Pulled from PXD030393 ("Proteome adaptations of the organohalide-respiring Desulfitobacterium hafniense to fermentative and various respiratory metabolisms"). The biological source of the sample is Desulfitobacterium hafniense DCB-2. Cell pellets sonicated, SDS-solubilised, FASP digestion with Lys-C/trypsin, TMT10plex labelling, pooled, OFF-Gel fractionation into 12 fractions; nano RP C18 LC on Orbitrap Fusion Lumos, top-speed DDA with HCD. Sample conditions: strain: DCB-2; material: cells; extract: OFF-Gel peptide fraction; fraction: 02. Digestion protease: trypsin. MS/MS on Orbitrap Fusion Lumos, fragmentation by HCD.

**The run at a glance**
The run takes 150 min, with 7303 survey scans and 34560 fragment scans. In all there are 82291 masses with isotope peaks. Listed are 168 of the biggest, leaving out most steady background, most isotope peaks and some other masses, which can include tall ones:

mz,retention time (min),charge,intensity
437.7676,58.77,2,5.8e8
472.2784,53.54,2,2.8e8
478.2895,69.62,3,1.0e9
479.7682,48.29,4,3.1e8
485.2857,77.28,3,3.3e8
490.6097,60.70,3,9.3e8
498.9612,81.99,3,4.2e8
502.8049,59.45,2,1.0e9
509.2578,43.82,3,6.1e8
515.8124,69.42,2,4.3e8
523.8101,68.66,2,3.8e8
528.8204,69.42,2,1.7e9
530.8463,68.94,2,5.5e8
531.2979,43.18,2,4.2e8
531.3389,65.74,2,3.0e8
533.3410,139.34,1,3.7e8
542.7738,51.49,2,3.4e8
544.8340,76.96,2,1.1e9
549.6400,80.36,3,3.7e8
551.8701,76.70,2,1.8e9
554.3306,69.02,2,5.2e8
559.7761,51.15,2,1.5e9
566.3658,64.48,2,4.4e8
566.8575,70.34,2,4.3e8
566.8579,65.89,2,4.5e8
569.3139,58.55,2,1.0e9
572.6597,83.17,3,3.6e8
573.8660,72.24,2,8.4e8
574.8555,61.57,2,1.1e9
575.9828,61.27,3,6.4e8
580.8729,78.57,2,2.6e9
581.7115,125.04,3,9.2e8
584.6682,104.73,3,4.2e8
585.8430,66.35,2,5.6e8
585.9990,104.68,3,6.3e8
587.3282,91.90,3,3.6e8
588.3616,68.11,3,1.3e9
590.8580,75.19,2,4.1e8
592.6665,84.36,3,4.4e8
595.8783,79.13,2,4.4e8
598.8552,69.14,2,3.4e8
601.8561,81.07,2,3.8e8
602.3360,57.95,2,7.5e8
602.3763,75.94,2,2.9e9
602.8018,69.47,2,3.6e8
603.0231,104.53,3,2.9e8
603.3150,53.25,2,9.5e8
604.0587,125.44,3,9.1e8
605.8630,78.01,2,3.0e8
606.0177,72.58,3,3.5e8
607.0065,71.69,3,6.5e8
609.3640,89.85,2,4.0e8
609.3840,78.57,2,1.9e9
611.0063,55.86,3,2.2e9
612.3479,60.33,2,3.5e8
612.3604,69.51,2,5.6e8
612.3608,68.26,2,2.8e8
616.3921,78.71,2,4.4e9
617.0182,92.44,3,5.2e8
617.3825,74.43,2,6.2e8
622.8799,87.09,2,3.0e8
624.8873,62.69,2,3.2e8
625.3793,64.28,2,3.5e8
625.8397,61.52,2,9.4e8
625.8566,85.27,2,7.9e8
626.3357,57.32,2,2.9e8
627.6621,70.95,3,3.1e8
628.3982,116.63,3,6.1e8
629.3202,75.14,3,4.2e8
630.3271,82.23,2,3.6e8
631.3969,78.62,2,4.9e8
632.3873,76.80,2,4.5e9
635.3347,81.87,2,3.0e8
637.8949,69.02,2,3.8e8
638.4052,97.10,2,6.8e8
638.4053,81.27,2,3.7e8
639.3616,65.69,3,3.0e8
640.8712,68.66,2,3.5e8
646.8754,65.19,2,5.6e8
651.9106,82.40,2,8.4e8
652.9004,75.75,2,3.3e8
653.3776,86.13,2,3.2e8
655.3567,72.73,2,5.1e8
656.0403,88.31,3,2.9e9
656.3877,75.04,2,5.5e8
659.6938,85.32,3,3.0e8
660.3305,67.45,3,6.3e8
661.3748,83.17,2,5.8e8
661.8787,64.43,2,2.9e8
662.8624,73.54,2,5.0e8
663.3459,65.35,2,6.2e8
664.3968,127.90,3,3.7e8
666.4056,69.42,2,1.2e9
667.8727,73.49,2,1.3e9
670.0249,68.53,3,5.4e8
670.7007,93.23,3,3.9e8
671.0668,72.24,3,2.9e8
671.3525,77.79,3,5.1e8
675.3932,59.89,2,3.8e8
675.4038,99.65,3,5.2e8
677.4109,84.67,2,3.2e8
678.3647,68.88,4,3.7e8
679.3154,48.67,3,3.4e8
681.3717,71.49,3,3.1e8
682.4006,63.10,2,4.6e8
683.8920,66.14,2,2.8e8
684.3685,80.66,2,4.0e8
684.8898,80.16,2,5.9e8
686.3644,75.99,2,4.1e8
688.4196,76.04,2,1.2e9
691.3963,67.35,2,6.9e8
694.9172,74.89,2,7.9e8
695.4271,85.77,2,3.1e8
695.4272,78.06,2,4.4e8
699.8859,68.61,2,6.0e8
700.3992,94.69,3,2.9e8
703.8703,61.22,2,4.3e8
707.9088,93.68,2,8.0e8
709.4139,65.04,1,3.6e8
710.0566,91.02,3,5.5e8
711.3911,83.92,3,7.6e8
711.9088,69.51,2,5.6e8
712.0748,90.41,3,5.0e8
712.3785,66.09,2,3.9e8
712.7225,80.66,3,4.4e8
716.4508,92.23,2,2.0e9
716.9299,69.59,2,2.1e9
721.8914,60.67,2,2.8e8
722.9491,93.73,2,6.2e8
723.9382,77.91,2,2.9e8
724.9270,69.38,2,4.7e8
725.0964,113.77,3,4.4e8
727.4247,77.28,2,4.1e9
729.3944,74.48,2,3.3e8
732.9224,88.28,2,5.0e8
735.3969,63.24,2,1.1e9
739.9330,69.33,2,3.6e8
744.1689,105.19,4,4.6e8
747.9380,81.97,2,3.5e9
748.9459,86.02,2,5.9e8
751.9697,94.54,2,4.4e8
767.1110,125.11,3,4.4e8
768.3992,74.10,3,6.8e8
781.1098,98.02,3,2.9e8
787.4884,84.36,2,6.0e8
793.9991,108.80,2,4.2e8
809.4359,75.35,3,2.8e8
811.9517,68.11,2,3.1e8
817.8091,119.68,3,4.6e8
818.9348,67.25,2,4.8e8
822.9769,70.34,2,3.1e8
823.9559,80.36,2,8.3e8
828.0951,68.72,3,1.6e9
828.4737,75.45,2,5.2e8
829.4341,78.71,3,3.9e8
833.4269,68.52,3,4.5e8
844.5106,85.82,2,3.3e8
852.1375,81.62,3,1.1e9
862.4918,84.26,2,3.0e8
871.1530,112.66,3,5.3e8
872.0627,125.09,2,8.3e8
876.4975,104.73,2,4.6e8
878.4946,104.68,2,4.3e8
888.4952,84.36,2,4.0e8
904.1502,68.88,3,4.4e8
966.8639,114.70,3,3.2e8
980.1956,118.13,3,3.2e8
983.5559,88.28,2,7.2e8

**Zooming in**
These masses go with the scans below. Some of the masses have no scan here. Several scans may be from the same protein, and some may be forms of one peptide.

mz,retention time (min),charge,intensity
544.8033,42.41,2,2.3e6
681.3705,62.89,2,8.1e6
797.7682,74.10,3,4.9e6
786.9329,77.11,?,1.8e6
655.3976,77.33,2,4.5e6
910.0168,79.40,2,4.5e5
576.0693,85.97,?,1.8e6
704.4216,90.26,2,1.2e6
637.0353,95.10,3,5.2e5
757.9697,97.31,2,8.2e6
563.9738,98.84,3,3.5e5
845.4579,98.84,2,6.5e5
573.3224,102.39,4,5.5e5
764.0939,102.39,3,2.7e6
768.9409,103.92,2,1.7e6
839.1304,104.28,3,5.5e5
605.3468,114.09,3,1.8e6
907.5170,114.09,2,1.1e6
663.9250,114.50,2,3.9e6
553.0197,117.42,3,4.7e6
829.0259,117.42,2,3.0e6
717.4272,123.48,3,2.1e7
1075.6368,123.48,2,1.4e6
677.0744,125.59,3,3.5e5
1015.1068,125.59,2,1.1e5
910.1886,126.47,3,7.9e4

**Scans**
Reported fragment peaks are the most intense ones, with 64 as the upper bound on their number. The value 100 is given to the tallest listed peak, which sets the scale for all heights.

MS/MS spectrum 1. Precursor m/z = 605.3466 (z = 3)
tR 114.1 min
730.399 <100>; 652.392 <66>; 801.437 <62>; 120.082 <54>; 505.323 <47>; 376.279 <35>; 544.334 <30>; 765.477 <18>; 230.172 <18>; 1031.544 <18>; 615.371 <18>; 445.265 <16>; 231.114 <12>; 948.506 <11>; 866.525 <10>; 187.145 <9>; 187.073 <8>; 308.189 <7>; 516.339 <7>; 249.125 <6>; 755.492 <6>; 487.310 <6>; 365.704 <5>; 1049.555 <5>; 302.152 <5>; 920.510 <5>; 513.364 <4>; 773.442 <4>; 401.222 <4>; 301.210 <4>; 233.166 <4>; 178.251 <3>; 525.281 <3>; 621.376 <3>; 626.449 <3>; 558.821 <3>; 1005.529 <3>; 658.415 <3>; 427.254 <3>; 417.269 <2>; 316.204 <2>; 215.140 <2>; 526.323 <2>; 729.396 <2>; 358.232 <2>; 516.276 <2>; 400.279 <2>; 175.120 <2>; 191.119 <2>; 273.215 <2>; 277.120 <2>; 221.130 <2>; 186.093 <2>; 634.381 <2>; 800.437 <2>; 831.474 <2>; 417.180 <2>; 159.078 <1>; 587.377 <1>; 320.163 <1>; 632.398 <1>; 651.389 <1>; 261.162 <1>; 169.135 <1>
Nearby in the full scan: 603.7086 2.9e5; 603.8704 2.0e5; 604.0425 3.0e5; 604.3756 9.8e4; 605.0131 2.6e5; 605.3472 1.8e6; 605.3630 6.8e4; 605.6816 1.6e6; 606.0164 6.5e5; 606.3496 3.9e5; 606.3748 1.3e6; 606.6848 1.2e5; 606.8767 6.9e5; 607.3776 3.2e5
Marked peaks: 376.28 [y1] | 505.32 [y2] | 652.39 [y3] | 765.48 [y4] | 866.53 [y5] | 301.21 [b1] | 358.23 [b2] | 445.27 [b3] | 544.33 [b4] | 615.37 [b5] | 730.40 [b6] | 801.44 [b7] | 948.51 [b8] | 1049.56 [b9] | 487.31 [y2-H2O] | 634.38 [y3-H2O] | 427.25 [b3-H2O] | 526.32 [b4-H2O] | 1031.54 [b9-H2O] | 273.22 [a1] | 417.27 [a3] | 516.34 [a4] | 587.38 [a5] | 773.44 [a7] | 920.51 [a8] | 159.08 [internal-AD-CO] | 187.07 [internal-AD] | 187.15 [internal-TL-CO] | 215.14 [internal-TL] | 221.13 [internal-FT-CO] | 231.11 [internal-FT-H2O] | 233.17 [internal-LF-CO] | 249.13 [internal-FT] | 261.16 [internal-LF] | 277.12 [internal-FE] | 302.15 [internal-AFT-H2O] | 320.16 [internal-AFT] | 120.08 [imm. F] | 230.17 [whole tag]
Proposed sequence: [+229.1629]-AGSVADAFTLFEK[+229.1629]
Est. probability: 99%
Source protein: ATP-dependent protease subunit HslV (hslV, B8FRG9)

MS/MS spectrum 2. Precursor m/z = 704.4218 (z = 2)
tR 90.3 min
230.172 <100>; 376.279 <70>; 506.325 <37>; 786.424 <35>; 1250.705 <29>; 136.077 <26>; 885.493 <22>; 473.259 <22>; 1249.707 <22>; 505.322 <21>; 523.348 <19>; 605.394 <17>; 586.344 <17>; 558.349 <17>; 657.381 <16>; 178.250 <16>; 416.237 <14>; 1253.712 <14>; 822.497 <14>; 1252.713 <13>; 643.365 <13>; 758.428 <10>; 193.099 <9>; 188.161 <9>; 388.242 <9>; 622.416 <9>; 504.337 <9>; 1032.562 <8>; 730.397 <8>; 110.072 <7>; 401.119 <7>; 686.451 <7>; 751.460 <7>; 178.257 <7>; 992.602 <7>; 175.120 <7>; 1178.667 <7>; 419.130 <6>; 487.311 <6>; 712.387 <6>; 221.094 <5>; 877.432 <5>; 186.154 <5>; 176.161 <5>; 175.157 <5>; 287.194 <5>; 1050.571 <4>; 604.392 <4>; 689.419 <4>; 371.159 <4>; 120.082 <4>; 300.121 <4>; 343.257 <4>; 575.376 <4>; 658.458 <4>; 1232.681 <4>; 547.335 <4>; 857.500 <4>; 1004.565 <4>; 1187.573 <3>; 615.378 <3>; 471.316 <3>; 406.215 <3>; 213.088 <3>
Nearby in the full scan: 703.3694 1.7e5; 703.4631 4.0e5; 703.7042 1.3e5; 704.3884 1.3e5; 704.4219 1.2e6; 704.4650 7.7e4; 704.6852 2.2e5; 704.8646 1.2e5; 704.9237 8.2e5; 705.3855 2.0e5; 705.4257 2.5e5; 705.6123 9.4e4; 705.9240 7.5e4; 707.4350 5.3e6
Marked peaks: no ion series assigned
Proposed sequence: none found

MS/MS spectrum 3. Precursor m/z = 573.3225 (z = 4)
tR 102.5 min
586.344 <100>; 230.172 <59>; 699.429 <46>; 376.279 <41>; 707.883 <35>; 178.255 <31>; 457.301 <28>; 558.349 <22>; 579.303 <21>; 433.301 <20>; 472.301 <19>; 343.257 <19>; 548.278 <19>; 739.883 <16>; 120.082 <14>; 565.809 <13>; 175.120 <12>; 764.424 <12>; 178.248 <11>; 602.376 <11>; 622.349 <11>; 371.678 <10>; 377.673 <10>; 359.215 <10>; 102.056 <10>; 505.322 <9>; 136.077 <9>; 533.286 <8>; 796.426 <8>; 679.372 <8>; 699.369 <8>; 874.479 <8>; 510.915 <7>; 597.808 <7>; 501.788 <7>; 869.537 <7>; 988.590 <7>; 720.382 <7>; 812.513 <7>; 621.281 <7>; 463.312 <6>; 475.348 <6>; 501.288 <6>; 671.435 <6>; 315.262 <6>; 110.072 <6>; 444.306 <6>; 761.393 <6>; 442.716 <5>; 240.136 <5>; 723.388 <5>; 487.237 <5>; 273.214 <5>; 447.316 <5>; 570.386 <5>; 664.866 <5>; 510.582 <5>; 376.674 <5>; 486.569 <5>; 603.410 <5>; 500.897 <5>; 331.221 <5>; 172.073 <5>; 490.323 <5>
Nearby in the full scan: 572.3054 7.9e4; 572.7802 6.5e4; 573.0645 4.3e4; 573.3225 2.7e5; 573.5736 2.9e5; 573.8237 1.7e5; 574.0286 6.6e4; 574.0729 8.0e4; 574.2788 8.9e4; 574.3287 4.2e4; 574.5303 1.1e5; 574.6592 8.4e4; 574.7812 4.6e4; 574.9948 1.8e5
Marked peaks: 175.12 [y1] | 533.29 [y6²⁺] | 597.81 [y7²⁺] | 739.88 [y10²⁺] | 796.43 [y11²⁺] | 343.26 [b1] | 457.30 [b2] | 586.34 [b3] | 699.43 [b4] | 812.51 [b5] | 869.54 [b6] | 501.29 [y6-CH4SO²⁺] | 565.81 [y7-CH4SO²⁺] | 707.88 [y10-CH4SO²⁺] | 764.42 [y11-CH4SO²⁺] | 315.26 [a1] | 558.35 [a3] | 671.44 [a4] | 102.06 [imm. E] | 230.17 [whole tag] | 501.79 [y6-CH4SO²⁺ M+1]
Proposed sequence: [+229.1629]-INELLGNLEQEEM[+15.9949]K[+229.1629]R
Est. probability: 99%
Source protein: Metal dependent phosphohydrolase (Dhaf_2464, B8FU78)

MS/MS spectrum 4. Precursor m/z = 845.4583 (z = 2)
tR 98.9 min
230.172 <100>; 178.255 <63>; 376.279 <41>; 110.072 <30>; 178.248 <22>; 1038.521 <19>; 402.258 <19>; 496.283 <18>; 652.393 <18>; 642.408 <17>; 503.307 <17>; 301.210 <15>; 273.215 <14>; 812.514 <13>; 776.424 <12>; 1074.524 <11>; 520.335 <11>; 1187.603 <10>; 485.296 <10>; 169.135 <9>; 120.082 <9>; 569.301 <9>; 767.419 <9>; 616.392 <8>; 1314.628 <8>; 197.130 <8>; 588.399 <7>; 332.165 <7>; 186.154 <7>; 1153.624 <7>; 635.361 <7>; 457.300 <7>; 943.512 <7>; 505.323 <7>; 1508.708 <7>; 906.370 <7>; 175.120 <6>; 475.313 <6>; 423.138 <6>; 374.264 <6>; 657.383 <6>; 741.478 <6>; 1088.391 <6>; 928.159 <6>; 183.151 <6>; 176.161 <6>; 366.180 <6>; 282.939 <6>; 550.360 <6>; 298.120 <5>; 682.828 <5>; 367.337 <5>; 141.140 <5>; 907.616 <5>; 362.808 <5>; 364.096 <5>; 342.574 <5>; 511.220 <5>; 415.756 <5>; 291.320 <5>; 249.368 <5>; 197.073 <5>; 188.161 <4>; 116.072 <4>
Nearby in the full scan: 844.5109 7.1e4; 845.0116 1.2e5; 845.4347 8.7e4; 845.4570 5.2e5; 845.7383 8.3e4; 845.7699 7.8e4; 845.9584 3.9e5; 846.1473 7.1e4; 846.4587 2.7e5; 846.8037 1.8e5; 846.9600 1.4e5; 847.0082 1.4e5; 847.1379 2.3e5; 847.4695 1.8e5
Marked peaks: 376.28 [y1] | 505.32 [y2] | 652.39 [y3] | 767.42 [y4] | 1074.52 [y6] | 1187.60 [y7] | 301.21 [b1] | 402.26 [b2] | 503.31 [b3] | 616.39 [b4] | 776.42 [b5] | 1038.52 [b7] | 1314.63 [b9] | 635.36 [y3-NH3] | 485.30 [b3-H2O] | 273.22 [a1] | 374.26 [a2] | 475.31 [a3] | 588.40 [a4] | 423.14 [internal-C[+57.0215]FD] | 120.08 [imm. F] | 230.17 [whole tag]
Proposed sequence: [+229.1629]-ATTLC[+57.0215]FDFEK[+229.1629]
Est. probability: 99%
Source protein: Methyltransferase type 12 (Dhaf_1649, B8FPH0)

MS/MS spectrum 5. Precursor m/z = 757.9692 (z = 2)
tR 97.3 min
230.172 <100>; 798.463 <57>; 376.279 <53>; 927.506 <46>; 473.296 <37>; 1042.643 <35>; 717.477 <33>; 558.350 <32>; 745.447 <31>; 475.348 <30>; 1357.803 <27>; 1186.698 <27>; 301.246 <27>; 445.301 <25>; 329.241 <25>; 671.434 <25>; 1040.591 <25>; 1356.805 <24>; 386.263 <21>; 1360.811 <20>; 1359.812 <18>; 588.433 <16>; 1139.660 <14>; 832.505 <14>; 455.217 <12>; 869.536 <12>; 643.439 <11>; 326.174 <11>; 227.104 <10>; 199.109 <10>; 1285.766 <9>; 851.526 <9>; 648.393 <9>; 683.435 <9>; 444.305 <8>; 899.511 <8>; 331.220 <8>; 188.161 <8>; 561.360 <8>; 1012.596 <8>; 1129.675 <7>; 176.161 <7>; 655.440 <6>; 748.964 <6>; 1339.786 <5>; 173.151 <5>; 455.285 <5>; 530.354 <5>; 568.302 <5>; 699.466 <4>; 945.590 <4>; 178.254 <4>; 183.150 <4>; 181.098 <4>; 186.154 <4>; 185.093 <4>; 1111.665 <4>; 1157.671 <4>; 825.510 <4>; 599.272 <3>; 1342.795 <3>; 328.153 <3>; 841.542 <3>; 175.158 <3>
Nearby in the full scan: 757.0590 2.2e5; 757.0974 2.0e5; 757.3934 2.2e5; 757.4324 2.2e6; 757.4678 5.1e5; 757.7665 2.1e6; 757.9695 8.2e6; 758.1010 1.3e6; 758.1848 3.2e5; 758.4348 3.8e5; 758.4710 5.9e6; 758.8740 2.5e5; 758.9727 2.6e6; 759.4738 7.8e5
Marked peaks: 376.28 [y1] | 475.35 [y2] | 588.43 [y3] | 717.48 [y4] | 832.51 [y5] | 945.59 [y6] | 1042.64 [y7] | 1129.68 [y8] | 1186.70 [y9] | 329.24 [b1] | 386.26 [b2] | 473.30 [b3] | 683.44 [b5] | 798.46 [b6] | 927.51 [b7] | 1040.59 [b8] | 1139.66 [b9] | 699.47 [y4-H2O] | 1111.67 [y8-H2O] | 455.29 [b3-H2O] | 301.25 [a1] | 445.30 [a3] | 655.44 [a5] | 899.51 [a7] | 1012.60 [a8] | 748.96 [parent-H2O²⁺] | 185.09 [internal-SP] | 326.17 [internal-PLD] | 455.22 [internal-PLDE] | 568.30 [internal-PLDEI] | 230.17 [whole tag]
Proposed sequence: [+229.1629]-VGSPLDEIVK[+229.1629]
Est. probability: 99%
Source protein: Metal dependent phosphohydrolase (Dhaf_2464, B8FU78)

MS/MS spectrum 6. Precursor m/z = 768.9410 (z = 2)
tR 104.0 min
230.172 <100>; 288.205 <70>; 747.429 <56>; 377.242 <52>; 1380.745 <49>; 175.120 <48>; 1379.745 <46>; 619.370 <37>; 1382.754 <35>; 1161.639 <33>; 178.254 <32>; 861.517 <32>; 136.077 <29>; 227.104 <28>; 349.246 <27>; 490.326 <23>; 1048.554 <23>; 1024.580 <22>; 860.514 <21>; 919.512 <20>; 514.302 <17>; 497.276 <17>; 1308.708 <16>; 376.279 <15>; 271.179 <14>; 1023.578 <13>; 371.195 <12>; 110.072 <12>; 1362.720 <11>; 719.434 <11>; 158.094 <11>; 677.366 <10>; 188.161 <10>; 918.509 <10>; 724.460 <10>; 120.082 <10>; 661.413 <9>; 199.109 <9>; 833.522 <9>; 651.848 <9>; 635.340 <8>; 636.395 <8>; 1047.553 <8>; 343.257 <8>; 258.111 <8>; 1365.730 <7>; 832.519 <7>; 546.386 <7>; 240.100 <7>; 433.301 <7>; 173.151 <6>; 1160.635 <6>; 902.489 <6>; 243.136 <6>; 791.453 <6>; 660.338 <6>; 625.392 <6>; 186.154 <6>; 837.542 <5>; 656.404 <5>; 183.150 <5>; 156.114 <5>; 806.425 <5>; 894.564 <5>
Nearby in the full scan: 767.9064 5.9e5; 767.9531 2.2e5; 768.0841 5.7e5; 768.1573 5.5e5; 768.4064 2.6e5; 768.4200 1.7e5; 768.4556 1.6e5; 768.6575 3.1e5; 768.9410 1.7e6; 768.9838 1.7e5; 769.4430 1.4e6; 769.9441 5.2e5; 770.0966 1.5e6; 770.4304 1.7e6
Marked peaks: 175.12 [y1] | 288.21 [y2] | 514.30 [y4] | 677.37 [y5] | 918.51 [y7] | 1047.55 [y8] | 1160.64 [y9] | 377.24 [b1] | 490.33 [b2] | 619.37 [b3] | 747.43 [b4] | 860.51 [b5] | 1023.58 [b6] | 158.09 [y1-NH3] | 271.18 [y2-NH3] | 497.28 [y4-NH3] | 660.34 [y5-NH3] | 349.25 [a1] | 719.43 [a4] | 832.52 [a5] | 199.11 [internal-PE-CO] | 227.10 [internal-PE] | 240.10 [internal-EQ-H2O] | 243.14 [internal-IE] | 258.11 [internal-EQ] | 371.20 [internal-IEQ] | 120.08 [imm. F] | 136.08 [imm. Y] | 230.17 [whole tag]
Proposed sequence: [+229.1629]-FIEQIYPELR
Est. probability: 99%
Source protein: CRISPR-associated helicase Cas3 (Dhaf_3933, B8FSG0)

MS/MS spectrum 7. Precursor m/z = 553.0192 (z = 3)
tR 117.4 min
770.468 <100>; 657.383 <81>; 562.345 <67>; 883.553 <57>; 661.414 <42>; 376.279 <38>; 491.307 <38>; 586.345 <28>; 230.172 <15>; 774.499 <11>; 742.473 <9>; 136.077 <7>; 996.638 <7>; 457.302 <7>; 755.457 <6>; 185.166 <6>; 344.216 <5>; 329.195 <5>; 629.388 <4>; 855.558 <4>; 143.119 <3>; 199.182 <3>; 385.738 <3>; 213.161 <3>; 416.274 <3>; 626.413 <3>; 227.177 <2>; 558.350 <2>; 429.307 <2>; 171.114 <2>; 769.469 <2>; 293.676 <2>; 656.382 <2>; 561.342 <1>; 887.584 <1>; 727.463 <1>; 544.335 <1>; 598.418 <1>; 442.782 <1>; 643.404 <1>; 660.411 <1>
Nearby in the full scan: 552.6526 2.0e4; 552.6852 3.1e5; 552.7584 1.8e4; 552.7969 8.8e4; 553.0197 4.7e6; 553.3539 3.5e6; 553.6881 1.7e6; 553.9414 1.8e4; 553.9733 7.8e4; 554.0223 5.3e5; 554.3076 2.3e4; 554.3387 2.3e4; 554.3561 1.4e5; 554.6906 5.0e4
Marked peaks: 376.28 [y1] | 491.31 [y2] | 562.35 [y3] | 661.41 [y4] | 774.50 [y5] | 887.58 [y6] | 344.22 [b1] | 457.30 [b2] | 586.35 [b3] | 657.38 [b4] | 770.47 [b5] | 883.55 [b6] | 996.64 [b7] | 544.34 [y3-H2O] | 643.40 [y4-H2O] | 429.31 [a2] | 558.35 [a3] | 629.39 [a4] | 742.47 [a5] | 855.56 [a6] | 143.12 [internal-VA-CO] | 171.11 [internal-VA] | 185.17 [internal-IV-CO] | 199.18 [internal-LL-CO] | 213.16 [internal-IV] | 227.18 [internal-LL] | 230.17 [whole tag]
Proposed sequence: [+229.1629]-NLEALLIVADK[+229.1629]
Est. probability: 99%
Source protein: ATP-dependent protease subunit HslV (hslV, B8FRG9)

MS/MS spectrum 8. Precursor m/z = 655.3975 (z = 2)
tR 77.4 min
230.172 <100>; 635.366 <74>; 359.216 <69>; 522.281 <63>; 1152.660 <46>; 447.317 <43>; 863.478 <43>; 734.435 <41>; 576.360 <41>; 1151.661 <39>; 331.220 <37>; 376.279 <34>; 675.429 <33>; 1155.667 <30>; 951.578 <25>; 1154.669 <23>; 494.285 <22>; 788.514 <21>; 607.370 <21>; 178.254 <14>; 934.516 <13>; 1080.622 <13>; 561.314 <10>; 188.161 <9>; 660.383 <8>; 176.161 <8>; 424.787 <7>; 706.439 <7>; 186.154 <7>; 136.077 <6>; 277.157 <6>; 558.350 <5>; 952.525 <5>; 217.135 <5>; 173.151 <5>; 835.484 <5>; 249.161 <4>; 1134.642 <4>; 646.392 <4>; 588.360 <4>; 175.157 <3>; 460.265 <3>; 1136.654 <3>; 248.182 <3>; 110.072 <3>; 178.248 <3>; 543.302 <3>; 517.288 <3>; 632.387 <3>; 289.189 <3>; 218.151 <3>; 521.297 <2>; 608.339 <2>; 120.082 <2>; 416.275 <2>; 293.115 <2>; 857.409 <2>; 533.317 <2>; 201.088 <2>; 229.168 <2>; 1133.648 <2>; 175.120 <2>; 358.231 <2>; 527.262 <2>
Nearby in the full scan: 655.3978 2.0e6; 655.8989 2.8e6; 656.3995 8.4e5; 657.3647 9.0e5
Marked peaks: 376.28 [y1] | 447.32 [y2] | 576.36 [y3] | 675.43 [y4] | 788.51 [y5] | 951.58 [y6] | 359.22 [b1] | 522.28 [b2] | 635.37 [b3] | 734.44 [b4] | 863.48 [b5] | 934.52 [b6] | 558.35 [y3-H2O] | 331.22 [a1] | 494.29 [a2] | 607.37 [a3] | 706.44 [a4] | 835.48 [a5] | 646.39 [parent-H2O²⁺] | 201.09 [internal-EA] | 249.16 [internal-YL-CO] | 277.16 [internal-YL] | 136.08 [imm. Y] | 230.17 [whole tag]
Proposed sequence: [+229.1629]-EYLVEAK[+229.1629]
Est. probability: 99%
Source protein: Methyltransferase type 12 (Dhaf_1649, B8FPH0)

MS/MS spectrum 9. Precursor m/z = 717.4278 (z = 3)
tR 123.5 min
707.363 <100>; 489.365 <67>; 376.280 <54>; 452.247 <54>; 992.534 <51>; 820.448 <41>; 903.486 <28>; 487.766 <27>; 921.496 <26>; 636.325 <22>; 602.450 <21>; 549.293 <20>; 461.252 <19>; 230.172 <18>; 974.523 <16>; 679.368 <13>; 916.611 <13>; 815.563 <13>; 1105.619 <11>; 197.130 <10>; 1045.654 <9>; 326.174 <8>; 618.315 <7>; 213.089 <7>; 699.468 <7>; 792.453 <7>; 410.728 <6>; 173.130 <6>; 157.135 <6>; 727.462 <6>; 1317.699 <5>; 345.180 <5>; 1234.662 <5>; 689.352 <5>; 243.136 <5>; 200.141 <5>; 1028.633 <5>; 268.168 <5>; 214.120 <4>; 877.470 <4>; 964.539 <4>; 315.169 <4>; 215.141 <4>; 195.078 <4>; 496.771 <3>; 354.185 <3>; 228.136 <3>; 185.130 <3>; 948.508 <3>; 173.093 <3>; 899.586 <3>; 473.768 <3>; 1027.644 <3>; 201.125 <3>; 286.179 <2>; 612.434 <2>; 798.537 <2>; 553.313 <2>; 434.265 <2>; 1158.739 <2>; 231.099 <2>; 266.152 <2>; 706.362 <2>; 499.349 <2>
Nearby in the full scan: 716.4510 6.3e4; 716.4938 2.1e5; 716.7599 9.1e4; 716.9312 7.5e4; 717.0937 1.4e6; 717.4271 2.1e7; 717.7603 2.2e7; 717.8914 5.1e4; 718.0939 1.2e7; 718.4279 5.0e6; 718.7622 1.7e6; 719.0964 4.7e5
Marked peaks: 376.28 [y1] | 489.37 [y2] | 602.45 [y3] | 815.56 [y5] | 916.61 [y6] | 1045.65 [y7] | 1158.74 [y8] | 434.27 [b2] | 549.29 [b3] | 636.33 [b4] | 707.36 [b5] | 820.45 [b6] | 921.50 [b7] | 992.53 [b8] | 1105.62 [b9] | 1234.66 [b10] | 699.47 [y4-NH3] | 798.54 [y5-NH3] | 899.59 [y6-NH3] | 1027.64 [y7-H2O] | 1028.63 [y7-NH3] | 618.32 [b4-H2O] | 689.35 [b5-H2O] | 903.49 [b7-H2O] | 974.52 [b8-H2O] | 1317.70 [b11-H2O] | 679.37 [a5] | 792.45 [a6] | 964.54 [a8] | 157.14 [internal-AI-CO] | 173.09 [internal-TA] | 173.13 [internal-TV-CO] | 185.13 [internal-AI] | 197.13 [internal-IT-H2O] | 200.14 [internal-NL-CO] | 201.13 [internal-TV] | 213.09 [internal-ET-H2O] | 214.12 [internal-VN] | 215.14 [internal-IT] | 228.14 [internal-NL] | 231.10 [internal-ET] | 243.14 [internal-IE] | 268.17 [internal-AIT-H2O] | 286.18 [internal-AIT] | 315.17 [internal-TVN] | 230.17 [whole tag]
Proposed sequence: [+229.1629]-GFDSAITAIETVNLLK[+229.1629]
Est. probability: 99%
Source protein: 6,7-dimethyl-8-ribityllumazine synthase (ribH, B8FXB6)

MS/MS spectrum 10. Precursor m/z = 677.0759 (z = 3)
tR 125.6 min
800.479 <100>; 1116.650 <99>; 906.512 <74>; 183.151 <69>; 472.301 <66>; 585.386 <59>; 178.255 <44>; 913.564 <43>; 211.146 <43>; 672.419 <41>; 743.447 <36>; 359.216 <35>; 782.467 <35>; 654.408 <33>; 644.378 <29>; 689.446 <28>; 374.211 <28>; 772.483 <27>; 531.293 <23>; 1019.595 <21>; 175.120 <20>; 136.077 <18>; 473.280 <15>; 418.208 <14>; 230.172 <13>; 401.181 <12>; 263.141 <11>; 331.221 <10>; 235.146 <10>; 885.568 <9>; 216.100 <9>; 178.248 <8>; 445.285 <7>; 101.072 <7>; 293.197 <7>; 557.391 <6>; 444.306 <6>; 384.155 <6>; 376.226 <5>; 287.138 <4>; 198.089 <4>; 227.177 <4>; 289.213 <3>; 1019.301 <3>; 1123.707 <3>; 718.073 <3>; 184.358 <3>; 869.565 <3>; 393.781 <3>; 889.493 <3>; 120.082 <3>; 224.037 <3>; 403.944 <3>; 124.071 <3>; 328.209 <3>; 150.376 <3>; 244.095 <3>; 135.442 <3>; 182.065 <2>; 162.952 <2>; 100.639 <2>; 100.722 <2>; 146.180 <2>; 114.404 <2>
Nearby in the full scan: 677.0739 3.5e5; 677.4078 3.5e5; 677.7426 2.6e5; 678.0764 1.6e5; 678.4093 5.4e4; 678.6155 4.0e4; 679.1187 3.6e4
Marked peaks: 175.12 [y1] | 418.21 [y3] | 531.29 [y4] | 644.38 [y5] | 743.45 [y6] | 906.51 [y7] | 1019.60 [y8] | 1116.65 [y9] | 359.22 [b1] | 472.30 [b2] | 585.39 [b3] | 672.42 [b4] | 800.48 [b5] | 913.56 [b6] | 1123.71 [b8] | 287.14 [y2-NH3] | 401.18 [y3-NH3] | 889.49 [y7-NH3] | 654.41 [b4-H2O] | 782.47 [b5-H2O] | 331.22 [a1] | 444.31 [a2] | 557.39 [a3] | 772.48 [a5] | 885.57 [a6] | 183.15 [internal-IP-CO] | 198.09 [internal-SQ-H2O] | 211.15 [internal-IP] | 216.10 [internal-SQ] | 227.18 [internal-LL] | 235.15 [internal-YV-CO] | 244.10 [internal-NE] | 263.14 [internal-YV] | 374.21 [internal-PIY] | 376.23 [internal-IYV] | 473.28 [internal-PIYV] | 101.07 [imm. Q] | 136.08 [imm. Y] | 230.17 [whole tag]
Proposed sequence: [+229.1629]-ELLSQIPIYVILNER
Est. probability: 99%
Source protein: Glucokinase (glk, B8G1E1)

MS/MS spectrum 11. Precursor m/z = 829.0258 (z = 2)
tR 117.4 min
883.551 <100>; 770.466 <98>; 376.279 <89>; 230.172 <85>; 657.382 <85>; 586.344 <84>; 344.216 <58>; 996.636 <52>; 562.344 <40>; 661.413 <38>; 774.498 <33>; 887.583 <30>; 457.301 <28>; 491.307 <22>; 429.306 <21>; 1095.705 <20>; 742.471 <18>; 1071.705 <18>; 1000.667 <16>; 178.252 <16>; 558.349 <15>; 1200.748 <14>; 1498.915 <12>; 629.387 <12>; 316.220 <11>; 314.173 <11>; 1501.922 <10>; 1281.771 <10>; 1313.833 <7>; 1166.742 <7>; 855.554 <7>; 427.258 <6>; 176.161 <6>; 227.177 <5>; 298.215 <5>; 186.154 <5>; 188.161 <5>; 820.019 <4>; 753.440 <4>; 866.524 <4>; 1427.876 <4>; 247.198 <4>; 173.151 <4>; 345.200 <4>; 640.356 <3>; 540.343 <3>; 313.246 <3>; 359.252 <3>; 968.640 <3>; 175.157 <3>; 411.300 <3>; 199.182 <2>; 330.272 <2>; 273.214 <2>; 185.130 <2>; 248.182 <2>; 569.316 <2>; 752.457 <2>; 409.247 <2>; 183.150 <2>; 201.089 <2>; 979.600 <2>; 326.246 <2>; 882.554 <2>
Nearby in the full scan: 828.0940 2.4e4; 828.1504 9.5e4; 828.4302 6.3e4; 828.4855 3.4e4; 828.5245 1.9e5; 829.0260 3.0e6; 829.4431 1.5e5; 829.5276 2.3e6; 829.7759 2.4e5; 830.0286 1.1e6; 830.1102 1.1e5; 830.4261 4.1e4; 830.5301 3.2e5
The same neutral mass as scan 7, at another charge and at about the same time. Shared peaks include that scan's b6, b7, y1, y2, y3, y4, y5 and y6.
Marked peaks: 376.28 [y1] | 491.31 [y2] | 562.34 [y3] | 661.41 [y4] | 774.50 [y5] | 887.58 [y6] | 1000.67 [y7] | 1071.71 [y8] | 1200.75 [y9] | 1313.83 [y10] | 344.22 [b1] | 457.30 [b2] | 586.34 [b3] | 657.38 [b4] | 770.47 [b5] | 883.55 [b6] | 996.64 [b7] | 1095.71 [b8] | 1166.74 [b9] | 1281.77 [b10] | 359.25 [y1-NH3] | 569.32 [b3-NH3] | 640.36 [b4-NH3] | 752.46 [b5-H2O] | 753.44 [b5-NH3] | 866.52 [b6-NH3] | 979.60 [b7-NH3] | 316.22 [a1] | 429.31 [a2] | 558.35 [a3] | 629.39 [a4] | 742.47 [a5] | 855.55 [a6] | 968.64 [a7] | 820.02 [parent-H2O²⁺] | 185.13 [internal-AL] | 199.18 [internal-LL-CO] | 201.09 [internal-EA] | 227.18 [internal-LL] | 298.22 [internal-ALL] | 314.17 [internal-LEA] | 326.25 [internal-LIV] | 411.30 [internal-ALLI] | 427.26 [internal-LEAL] | 230.17 [whole tag]
Proposed sequence: [+229.1629]-NLEALLIVADK[+229.1629]
Est. probability: 99%
Source protein: ATP-dependent protease subunit HslV (hslV, B8FRG9)

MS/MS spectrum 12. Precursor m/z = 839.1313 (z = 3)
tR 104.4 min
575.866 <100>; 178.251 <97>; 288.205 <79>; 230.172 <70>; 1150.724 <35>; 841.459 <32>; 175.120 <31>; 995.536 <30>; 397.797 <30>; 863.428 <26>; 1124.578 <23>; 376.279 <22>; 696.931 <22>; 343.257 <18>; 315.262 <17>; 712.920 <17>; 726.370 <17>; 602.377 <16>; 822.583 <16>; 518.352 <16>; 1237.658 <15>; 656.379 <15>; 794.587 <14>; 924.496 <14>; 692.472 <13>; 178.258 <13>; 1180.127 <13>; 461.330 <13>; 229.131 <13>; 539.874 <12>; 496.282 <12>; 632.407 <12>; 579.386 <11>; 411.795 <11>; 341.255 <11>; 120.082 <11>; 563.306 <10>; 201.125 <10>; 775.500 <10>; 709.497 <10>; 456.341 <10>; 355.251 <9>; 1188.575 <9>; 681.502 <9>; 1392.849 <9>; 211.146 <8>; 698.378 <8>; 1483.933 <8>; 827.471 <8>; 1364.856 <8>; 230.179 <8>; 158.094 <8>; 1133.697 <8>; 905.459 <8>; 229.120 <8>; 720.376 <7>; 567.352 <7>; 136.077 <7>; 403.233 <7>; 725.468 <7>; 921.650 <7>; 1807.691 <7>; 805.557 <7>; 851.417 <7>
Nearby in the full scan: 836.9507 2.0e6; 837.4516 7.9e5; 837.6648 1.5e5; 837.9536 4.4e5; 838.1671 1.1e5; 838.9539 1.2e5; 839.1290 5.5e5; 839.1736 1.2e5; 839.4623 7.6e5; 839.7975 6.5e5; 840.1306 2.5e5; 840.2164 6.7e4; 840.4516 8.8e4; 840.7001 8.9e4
Marked peaks: 175.12 [y1] | 288.21 [y2] | 403.23 [y3] | 720.38 [y6] | 905.46 [y8] | 709.50 [b4] | 355.25 [b4²⁺] | 822.58 [b5] | 411.80 [b5²⁺] | 921.65 [b6] | 461.33 [b6²⁺] | 518.35 [b7²⁺] | 1150.72 [b8] | 575.87 [b8²⁺] | 632.41 [b9²⁺] | 1392.85 [b10] | 696.93 [b10²⁺] | 158.09 [y1-NH3] | 656.38 [y6-CH4SO] | 841.46 [y8-CH4SO] | 1188.58 [y11-CH4SO] | 579.39 [b3-NH3] | 692.47 [b4-NH3] | 805.56 [b5-NH3] | 1133.70 [b8-NH3] | 567.35 [b8-NH3²⁺] | 681.50 [a4] | 794.59 [a5] | 1364.86 [a10] | 230.17 [whole tag]
Proposed sequence: [+229.1629]-RPLLLVNDLEAM[+15.9949]GQGLM[+15.9949]DLR
Est. probability: 99%
Source protein: Glucokinase (glk, B8G1E1)

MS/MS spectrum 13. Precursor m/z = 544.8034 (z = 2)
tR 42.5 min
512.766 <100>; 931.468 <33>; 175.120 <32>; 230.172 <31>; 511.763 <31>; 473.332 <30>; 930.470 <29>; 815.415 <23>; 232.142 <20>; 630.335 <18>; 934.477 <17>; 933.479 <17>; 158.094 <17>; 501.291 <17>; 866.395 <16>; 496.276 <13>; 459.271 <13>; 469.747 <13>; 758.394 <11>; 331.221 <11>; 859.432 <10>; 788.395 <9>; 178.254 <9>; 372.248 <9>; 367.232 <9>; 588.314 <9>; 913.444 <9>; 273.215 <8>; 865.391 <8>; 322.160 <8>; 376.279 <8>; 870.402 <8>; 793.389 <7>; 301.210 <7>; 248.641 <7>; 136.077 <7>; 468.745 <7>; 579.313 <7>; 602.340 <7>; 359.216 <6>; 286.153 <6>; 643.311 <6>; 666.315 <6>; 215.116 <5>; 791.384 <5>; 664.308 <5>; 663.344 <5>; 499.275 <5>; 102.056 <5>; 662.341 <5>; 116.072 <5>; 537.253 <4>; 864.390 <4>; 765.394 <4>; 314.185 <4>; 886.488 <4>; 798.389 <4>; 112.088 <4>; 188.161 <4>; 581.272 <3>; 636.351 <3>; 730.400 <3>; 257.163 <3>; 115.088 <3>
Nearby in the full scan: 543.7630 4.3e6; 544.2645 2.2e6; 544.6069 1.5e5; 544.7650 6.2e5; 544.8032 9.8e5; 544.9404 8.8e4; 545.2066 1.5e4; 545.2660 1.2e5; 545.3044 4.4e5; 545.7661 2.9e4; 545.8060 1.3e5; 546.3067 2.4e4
Marked peaks: 175.12 [y1] | 459.27 [y4] | 588.31 [y5] | 788.40 [y7] | 301.21 [b1] | 372.25 [b2] | 501.29 [b3] | 630.34 [b4] | 758.39 [b5] | 815.42 [b6] | 158.09 [y1-NH3] | 257.16 [y2-NH3] | 314.19 [y3-NH3] | 798.39 [b6-NH3] | 273.22 [a1] | 602.34 [a4] | 730.40 [a5] | 102.06 [imm. E] | 112.09 [imm. R-NH3] | 230.17 [whole tag]
Proposed sequence: [+229.1629]-AAEEQGVR
Est. probability: 99%
Source protein: Xylose isomerase domain protein TIM barrel (Dhaf_4027, B8FT21)

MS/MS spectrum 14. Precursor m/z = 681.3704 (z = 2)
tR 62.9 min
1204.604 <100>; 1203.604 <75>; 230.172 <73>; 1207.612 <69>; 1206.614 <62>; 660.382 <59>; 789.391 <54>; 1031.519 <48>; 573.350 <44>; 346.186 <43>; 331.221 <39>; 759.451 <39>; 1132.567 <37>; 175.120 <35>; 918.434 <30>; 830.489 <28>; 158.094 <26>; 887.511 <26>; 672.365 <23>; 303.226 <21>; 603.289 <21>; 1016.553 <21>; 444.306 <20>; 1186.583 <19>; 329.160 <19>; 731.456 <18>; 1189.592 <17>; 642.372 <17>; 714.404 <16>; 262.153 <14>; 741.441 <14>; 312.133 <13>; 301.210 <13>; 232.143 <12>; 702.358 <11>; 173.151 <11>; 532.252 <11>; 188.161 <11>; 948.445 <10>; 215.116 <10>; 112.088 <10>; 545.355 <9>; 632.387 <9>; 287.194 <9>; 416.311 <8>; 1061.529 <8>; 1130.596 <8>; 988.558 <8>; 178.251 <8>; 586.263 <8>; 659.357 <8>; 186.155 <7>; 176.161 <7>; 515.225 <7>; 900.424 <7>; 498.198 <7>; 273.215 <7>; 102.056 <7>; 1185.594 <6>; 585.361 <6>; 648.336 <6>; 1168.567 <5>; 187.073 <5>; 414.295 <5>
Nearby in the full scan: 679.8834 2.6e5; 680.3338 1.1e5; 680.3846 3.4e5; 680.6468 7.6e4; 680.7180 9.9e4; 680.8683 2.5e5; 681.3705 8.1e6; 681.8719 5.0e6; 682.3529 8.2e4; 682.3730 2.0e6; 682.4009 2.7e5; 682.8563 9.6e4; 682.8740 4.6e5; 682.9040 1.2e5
Marked peaks: 175.12 [y1] | 232.14 [y2] | 346.19 [y3] | 532.25 [y5] | 603.29 [y6] | 702.36 [y7] | 789.39 [y8] | 918.43 [y9] | 1031.52 [y10] | 331.22 [b1] | 444.31 [b2] | 573.35 [b3] | 660.38 [b4] | 759.45 [b5] | 830.49 [b6] | 887.51 [b7] | 1016.55 [b8] | 1130.60 [b9] | 158.09 [y1-NH3] | 215.12 [y2-NH3] | 329.16 [y3-NH3] | 515.23 [y5-NH3] | 586.26 [y6-NH3] | 900.42 [y9-H2O] | 642.37 [b4-H2O] | 741.44 [b5-H2O] | 303.23 [a1] | 416.31 [a2] | 545.36 [a3] | 632.39 [a4] | 731.46 [a5] | 988.56 [a8] | 672.37 [parent-H2O²⁺] | 187.07 [internal-GE] | 102.06 [imm. E] | 112.09 [imm. R-NH3] | 230.17 [whole tag]
Proposed sequence: [+229.1629]-TLESVAGENGR
Est. probability: 99%
Source protein: S-adenosylmethionine:tRNA ribosyltransferase-isomerase (queA, B8FQV3)

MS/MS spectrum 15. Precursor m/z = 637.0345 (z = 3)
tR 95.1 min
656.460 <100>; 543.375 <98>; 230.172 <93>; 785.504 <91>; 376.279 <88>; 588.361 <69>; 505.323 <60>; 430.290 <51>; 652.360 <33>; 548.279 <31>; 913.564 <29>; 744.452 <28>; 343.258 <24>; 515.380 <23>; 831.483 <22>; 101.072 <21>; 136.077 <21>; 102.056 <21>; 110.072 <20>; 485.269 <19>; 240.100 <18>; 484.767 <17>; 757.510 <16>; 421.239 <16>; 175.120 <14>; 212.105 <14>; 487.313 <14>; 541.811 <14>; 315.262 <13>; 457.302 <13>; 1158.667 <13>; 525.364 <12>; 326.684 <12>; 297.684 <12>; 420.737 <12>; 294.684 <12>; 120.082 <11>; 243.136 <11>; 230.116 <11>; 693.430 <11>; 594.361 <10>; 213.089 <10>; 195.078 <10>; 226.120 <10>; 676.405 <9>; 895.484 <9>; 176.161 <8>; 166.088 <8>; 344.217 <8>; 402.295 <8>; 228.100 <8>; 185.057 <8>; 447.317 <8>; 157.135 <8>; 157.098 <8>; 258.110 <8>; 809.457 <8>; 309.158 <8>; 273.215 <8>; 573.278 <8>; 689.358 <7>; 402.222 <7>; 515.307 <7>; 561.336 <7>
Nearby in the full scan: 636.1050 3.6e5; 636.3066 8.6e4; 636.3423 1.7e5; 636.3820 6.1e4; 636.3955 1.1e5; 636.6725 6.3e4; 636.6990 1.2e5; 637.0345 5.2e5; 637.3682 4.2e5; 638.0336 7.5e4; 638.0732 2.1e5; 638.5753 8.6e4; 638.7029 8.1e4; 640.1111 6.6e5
Marked peaks: 376.28 [y1] | 505.32 [y2] | 652.36 [y3] | 326.68 [y3²⁺] | 895.48 [y6] | 343.26 [b1] | 430.29 [b2] | 543.38 [b3] | 656.46 [b4] | 785.50 [b5] | 913.56 [b6] | 1158.67 [b9] | 487.31 [y2-H2O] | 588.36 [y3-CH4SO] | 294.68 [y3-CH4SO²⁺] | 744.45 [y5-CH4SO] | 831.48 [y6-CH4SO] | 525.36 [b3-H2O] | 315.26 [a1] | 402.30 [a2] | 515.38 [a3] | 757.51 [a5] | 157.10 [internal-GV] | 212.11 [internal-QT-H2O] | 230.12 [internal-QT] | 240.10 [internal-EQ-H2O] | 243.14 [internal-LE] | 258.11 [internal-EQ] | 101.07 [imm. Q] | 102.06 [imm. E] | 230.17 [whole tag]
Proposed sequence: [+229.1629]-LSILEQTSGVM[+15.9949]EK[+229.1629]
Est. probability: 99%
Source protein: CRISPR-associated helicase Cas3 (Dhaf_3933, B8FSG0)

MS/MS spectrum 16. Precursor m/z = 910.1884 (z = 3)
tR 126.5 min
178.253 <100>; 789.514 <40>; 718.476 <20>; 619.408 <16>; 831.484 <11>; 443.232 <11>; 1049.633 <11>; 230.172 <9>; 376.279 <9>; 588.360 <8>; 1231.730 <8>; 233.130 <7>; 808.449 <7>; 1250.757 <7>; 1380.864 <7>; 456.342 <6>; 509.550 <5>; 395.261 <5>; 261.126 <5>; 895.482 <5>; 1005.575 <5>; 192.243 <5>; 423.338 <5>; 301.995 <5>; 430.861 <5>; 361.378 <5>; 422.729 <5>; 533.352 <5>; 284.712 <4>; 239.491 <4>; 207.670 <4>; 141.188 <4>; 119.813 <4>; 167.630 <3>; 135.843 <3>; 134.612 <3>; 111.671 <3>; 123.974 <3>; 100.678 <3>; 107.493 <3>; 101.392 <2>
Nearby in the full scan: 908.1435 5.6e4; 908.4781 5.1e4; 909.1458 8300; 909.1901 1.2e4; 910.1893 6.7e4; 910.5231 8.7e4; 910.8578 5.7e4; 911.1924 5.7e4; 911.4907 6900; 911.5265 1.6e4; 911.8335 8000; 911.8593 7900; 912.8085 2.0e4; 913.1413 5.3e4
Marked peaks: 376.28 [y1] | 808.45 [y5] | 895.48 [y6] | 456.34 [b2] | 619.41 [b3] | 718.48 [b4] | 789.51 [b5] | 1049.63 [b7] | 588.36 [y3-CH4SO] | 831.48 [y6-CH4SO] | 1231.73 [b9-H2O] | 230.17 [whole tag]
Proposed sequence: [+229.1629]-IIYVAPYLSILEQTSGVM[+15.9949]EK[+229.1629]
Est. probability: 90%
Source protein: CRISPR-associated helicase Cas3 (Dhaf_3933, B8FSG0)

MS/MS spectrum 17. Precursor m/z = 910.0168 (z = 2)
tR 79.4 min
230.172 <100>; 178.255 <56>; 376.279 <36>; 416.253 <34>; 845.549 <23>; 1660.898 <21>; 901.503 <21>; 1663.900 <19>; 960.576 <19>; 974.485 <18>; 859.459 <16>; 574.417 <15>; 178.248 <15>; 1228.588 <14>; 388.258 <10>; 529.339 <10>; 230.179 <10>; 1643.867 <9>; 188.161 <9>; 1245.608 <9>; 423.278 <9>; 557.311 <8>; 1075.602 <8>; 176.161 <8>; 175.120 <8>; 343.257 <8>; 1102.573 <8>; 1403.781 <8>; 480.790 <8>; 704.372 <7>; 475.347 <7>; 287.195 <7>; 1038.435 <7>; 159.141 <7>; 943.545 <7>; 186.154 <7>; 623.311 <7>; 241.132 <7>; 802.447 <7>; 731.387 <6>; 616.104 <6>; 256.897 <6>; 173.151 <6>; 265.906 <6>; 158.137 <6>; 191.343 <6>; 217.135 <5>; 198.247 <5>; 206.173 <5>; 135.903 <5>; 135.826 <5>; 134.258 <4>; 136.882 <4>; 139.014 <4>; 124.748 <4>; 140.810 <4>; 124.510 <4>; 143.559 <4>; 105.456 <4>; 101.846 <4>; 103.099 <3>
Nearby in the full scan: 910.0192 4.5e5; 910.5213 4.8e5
Marked peaks: no ion series assigned
Proposed sequence: no confident match

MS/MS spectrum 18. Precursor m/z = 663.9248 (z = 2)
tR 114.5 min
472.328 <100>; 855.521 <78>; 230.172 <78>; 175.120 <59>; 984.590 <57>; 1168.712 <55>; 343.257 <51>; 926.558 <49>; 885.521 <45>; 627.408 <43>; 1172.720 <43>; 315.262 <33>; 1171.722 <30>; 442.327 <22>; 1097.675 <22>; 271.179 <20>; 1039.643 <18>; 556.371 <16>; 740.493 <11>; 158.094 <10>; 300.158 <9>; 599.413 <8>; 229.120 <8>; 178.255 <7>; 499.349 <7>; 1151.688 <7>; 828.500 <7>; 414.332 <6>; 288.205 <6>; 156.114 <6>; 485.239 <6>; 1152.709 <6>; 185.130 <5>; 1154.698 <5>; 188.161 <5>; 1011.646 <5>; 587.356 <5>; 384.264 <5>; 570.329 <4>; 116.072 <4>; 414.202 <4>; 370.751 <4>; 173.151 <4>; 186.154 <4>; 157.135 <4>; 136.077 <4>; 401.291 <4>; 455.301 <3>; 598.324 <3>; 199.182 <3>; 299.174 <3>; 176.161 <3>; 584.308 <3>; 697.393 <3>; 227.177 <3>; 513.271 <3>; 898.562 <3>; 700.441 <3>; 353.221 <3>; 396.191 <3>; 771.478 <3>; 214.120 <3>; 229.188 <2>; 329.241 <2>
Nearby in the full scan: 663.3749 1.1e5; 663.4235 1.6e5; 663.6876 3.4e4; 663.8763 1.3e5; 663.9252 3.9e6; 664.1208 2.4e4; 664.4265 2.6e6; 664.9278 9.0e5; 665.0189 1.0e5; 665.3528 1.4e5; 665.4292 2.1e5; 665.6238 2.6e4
Marked peaks: 175.12 [y1] | 288.21 [y2] | 401.29 [y3] | 472.33 [y4] | 587.36 [y5] | 700.44 [y6] | 771.48 [y7] | 828.50 [y8] | 885.52 [y9] | 984.59 [y10] | 343.26 [b1] | 442.33 [b2] | 499.35 [b3] | 556.37 [b4] | 627.41 [b5] | 740.49 [b6] | 855.52 [b7] | 926.56 [b8] | 1039.64 [b9] | 158.09 [y1-NH3] | 271.18 [y2-NH3] | 384.26 [y3-NH3] | 455.30 [y4-NH3] | 570.33 [y5-NH3] | 315.26 [a1] | 414.33 [a2] | 599.41 [a5] | 898.56 [a8] | 1011.65 [a9] | 157.14 [internal-AL-CO] | 185.13 [internal-AL] | 199.18 [internal-LL-CO] | 214.12 [internal-VGG] | 227.18 [internal-LL] | 229.12 [internal-LD] | 299.17 [internal-GGAL] | 300.16 [internal-ALD] | 230.17 [whole tag]
Proposed sequence: [+229.1629]-LVGGALDALLR
Est. probability: 99%
Source protein: 6,7-dimethyl-8-ribityllumazine synthase (ribH, B8FXB6)

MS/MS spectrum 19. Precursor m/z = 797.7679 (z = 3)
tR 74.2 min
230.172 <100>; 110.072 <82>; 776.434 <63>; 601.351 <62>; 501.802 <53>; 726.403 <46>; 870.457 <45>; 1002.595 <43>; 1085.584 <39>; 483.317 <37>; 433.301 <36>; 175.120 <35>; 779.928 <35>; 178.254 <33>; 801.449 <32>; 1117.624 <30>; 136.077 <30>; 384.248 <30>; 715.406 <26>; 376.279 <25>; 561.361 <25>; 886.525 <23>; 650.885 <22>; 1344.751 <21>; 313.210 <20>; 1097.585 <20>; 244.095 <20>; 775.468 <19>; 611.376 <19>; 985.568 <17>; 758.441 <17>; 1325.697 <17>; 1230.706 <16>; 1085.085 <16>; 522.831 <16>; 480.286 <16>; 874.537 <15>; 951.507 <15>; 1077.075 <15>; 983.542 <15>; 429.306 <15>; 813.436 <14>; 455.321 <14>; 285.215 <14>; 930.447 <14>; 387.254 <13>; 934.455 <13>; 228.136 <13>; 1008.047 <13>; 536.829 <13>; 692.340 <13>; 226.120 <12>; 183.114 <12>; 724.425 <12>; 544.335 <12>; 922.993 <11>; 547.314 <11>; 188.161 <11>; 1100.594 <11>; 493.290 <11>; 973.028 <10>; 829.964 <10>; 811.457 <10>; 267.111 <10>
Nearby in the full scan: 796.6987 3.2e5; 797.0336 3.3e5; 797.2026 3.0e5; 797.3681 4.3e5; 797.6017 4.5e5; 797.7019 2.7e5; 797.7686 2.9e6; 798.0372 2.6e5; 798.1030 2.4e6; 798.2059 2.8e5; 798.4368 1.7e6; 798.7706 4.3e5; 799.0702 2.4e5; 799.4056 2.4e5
Marked peaks: 175.12 [y1] | 775.47 [y4] | 874.54 [y5] | 1002.60 [y6] | 501.80 [y6²⁺] | 1117.62 [y7] | 1230.71 [y8] | 1344.75 [y9] | 801.45 [y12²⁺] | 922.99 [y14²⁺] | 1008.05 [y16²⁺] | 547.31 [b3] | 934.46 [b7] | 758.44 [y4-NH3] | 985.57 [y6-NH3] | 493.29 [y6-NH3²⁺] | 1100.59 [y7-NH3] | 384.25 [b2-CH4SO] | 483.32 [b3-CH4SO] | 611.38 [b4-CH4SO] | 726.40 [b5-CH4SO] | 813.44 [b6-CH4SO] | 870.46 [b7-CH4SO] | 983.54 [b8-CH4SO] | 1097.59 [b9-CH4SO] | 1325.70 [b11-CH4SO] | 776.43 [parent-CH4SO³⁺] | 601.35 [internal-NK[+229.1629]E] | 230.17 [whole tag]
Proposed sequence: [+229.1629]-M[+15.9949]AVQDSGLNLDQVNK[+229.1629]ER
Est. probability: 99%
Source protein: 3-oxoacyl-[acyl-carrier-protein] synthase 2 (Dhaf_3814, B8FRS0)

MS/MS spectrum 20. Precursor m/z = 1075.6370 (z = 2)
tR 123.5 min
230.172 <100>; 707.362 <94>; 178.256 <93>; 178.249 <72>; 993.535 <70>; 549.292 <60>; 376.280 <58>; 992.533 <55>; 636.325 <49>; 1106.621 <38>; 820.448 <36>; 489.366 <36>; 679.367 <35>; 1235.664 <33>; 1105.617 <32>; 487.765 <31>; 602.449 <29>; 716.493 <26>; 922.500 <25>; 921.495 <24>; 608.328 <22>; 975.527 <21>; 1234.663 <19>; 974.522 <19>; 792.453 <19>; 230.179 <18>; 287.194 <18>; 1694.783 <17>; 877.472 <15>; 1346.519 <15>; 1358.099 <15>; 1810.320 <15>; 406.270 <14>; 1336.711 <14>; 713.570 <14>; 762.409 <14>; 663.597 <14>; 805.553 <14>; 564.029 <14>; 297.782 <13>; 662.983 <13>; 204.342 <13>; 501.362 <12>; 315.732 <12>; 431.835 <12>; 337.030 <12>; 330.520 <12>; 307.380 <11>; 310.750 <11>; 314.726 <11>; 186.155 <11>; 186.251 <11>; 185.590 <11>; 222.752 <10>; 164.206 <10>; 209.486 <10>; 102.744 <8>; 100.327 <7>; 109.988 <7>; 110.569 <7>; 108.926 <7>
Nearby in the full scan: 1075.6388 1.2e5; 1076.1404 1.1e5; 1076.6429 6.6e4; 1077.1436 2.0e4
Same neutral mass as scan 9, at another charge and at about the same time. Shared peaks include scan 9's b6, b7, b8, b9, b10, y1, y2 and y3.
Marked peaks: 376.28 [y1] | 489.37 [y2] | 602.45 [y3] | 716.49 [y4] | 287.19 [b1] | 549.29 [b3] | 636.33 [b4] | 707.36 [b5] | 820.45 [b6] | 921.50 [b7] | 992.53 [b8] | 1105.62 [b9] | 1234.66 [b10] | 974.52 [b8-H2O] | 406.27 [a2] | 608.33 [a4] | 679.37 [a5] | 792.45 [a6] | 230.17 [whole tag] | 922.50 [b7 M+1] | 975.53 [b8-H2O M+1] | 1106.62 [b9 M+1]
Proposed sequence: [+229.1629]-GFDSAITAIETVNLLK[+229.1629]
Est. probability: 99%
Source protein: 6,7-dimethyl-8-ribityllumazine synthase (ribH, B8FXB6)

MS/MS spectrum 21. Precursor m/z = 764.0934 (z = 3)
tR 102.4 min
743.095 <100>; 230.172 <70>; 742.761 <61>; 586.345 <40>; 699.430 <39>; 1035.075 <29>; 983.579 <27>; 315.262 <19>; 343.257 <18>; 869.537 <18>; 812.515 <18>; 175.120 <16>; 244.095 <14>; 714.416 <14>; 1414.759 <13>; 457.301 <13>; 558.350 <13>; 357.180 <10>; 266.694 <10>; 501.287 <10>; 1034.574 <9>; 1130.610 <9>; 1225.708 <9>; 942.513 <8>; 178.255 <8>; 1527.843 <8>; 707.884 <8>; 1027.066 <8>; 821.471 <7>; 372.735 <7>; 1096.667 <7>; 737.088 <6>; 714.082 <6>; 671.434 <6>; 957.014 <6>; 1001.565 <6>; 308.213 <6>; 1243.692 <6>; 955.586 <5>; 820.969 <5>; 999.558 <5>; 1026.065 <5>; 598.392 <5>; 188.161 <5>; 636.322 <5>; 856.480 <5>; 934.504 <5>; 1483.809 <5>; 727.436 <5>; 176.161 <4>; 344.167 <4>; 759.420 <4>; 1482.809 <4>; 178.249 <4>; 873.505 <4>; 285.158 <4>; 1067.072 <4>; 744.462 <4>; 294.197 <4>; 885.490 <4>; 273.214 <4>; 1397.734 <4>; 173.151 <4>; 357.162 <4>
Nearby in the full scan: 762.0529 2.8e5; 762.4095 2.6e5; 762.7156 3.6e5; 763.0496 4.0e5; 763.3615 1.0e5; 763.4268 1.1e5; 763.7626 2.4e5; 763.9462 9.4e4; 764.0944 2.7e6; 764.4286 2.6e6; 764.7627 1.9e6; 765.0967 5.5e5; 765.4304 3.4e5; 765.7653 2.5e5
Same neutral mass as scan 3, in a different charge state and at about the same time. Shared peaks include scan 3's b1, b2, b3, b4, b5, b6 and y1.
Marked peaks: 175.12 [y1] | 266.69 [y2²⁺] | 343.26 [b1] | 457.30 [b2] | 586.35 [b3] | 699.43 [b4] | 812.52 [b5] | 869.54 [b6] | 983.58 [b7] | 1096.67 [b8] | 1225.71 [b9] | 1482.81 [b11] | 744.46 [y4-CH4SO] | 873.51 [y5-CH4SO] | 1001.57 [y6-CH4SO] | 1130.61 [y7-CH4SO] | 1243.69 [y8-CH4SO] | 1414.76 [y10-CH4SO] | 1527.84 [y11-CH4SO] | 315.26 [a1] | 558.35 [a3] | 671.43 [a4] | 955.59 [a7] | 742.76 [parent-CH4SO³⁺] | 285.16 [internal-LGN] | 357.18 [internal-NEL] | 230.17 [whole tag] | 743.10 [parent-CH4SO³⁺ M+1] | 1483.81 [b11 M+1]
Proposed sequence: [+229.1629]-INELLGNLEQEEM[+15.9949]K[+229.1629]R
Est. probability: 99%
Source protein: Metal dependent phosphohydrolase (Dhaf_2464, B8FU78)

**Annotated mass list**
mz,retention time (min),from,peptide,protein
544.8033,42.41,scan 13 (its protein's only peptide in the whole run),[+229.1629]-AAEEQGVR,Xylose isomerase domain protein TIM barrel (B8FT21) (rests on one peptide)
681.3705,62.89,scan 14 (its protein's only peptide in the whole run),[+229.1629]-TLESVAGENGR,queA (rests on one peptide)
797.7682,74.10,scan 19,[+229.1629]-M[+15.9949]AVQDSGLNLDQVNK[+229.1629]ER,3-oxoacyl-[acyl-carrier-protein] synthase 2 (B8FRS0)
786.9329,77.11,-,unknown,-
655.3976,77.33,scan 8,[+229.1629]-EYLVEAK[+229.1629],Methyltransferase type 12 (B8FPH0)
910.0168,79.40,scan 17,unknown,-
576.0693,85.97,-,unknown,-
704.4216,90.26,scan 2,unknown,-
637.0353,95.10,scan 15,[+229.1629]-LSILEQTSGVM[+15.9949]EK[+229.1629],CRISPR-associated helicase Cas3 (B8FSG0)
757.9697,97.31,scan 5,[+229.1629]-VGSPLDEIVK[+229.1629],Metal dependent phosphohydrolase (B8FU78)
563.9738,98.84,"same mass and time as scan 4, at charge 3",[+229.1629]-ATTLC[+57.0215]FDFEK[+229.1629],Methyltransferase type 12 (B8FPH0)
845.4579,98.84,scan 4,[+229.1629]-ATTLC[+57.0215]FDFEK[+229.1629],Methyltransferase type 12 (B8FPH0)
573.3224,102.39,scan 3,[+229.1629]-INELLGNLEQEEM[+15.9949]K[+229.1629]R,Metal dependent phosphohydrolase (B8FU78)
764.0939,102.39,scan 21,[+229.1629]-INELLGNLEQEEM[+15.9949]K[+229.1629]R,Metal dependent phosphohydrolase (B8FU78)
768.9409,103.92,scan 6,[+229.1629]-FIEQIYPELR,CRISPR-associated helicase Cas3 (B8FSG0)
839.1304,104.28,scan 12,[+229.1629]-RPLLLVNDLEAM[+15.9949]GQGLM[+15.9949]DLR,glk
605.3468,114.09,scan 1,[+229.1629]-AGSVADAFTLFEK[+229.1629],hslV
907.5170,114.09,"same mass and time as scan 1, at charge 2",[+229.1629]-AGSVADAFTLFEK[+229.1629],hslV
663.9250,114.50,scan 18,[+229.1629]-LVGGALDALLR,ribH
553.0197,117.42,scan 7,[+229.1629]-NLEALLIVADK[+229.1629],hslV
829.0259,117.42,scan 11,[+229.1629]-NLEALLIVADK[+229.1629],hslV
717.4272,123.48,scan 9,[+229.1629]-GFDSAITAIETVNLLK[+229.1629],ribH
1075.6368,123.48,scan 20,[+229.1629]-GFDSAITAIETVNLLK[+229.1629],ribH
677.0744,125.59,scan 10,[+229.1629]-ELLSQIPIYVILNER,glk
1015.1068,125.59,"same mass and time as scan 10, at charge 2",[+229.1629]-ELLSQIPIYVILNER,glk
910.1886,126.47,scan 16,[+229.1629]-IIYVAPYLSILEQTSGVM[+15.9949]EK[+229.1629],CRISPR-associated helicase Cas3 (B8FSG0)

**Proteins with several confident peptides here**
- Scans 1, 7 and 11: 2 peptides of ATP-dependent protease subunit HslV (hslV, B8FRG9). These scans cover residues 52-64 and 95-105 of its 176 residues.
- Scans 3, 5 and 21: 2 peptides of Metal dependent phosphohydrolase (Dhaf_2464, B8FU78). These scans cover residues 12-26 and 116-125 of its 159 residues.
- Scans 4 and 8: 2 peptides of Methyltransferase type 12 (Dhaf_1649, B8FPH0). These scans cover residues 32-38 and 88-97 of its 200 residues.
- Scans 6, 15 and 16: 3 peptides of CRISPR-associated helicase Cas3 (Dhaf_3933, B8FSG0). These scans cover residues 153-162 and 308-327 of its 805 residues.
- Scans 9, 18 and 20: 2 peptides of 6,7-dimethyl-8-ribityllumazine synthase (ribH, B8FXB6). These scans cover residues 30-40 and 136-151 of its 154 residues.
- Scans 10 and 12: 2 peptides of Glucokinase (glk, B8G1E1). These scans cover residues 106-125 and 327-341 of its 361 residues.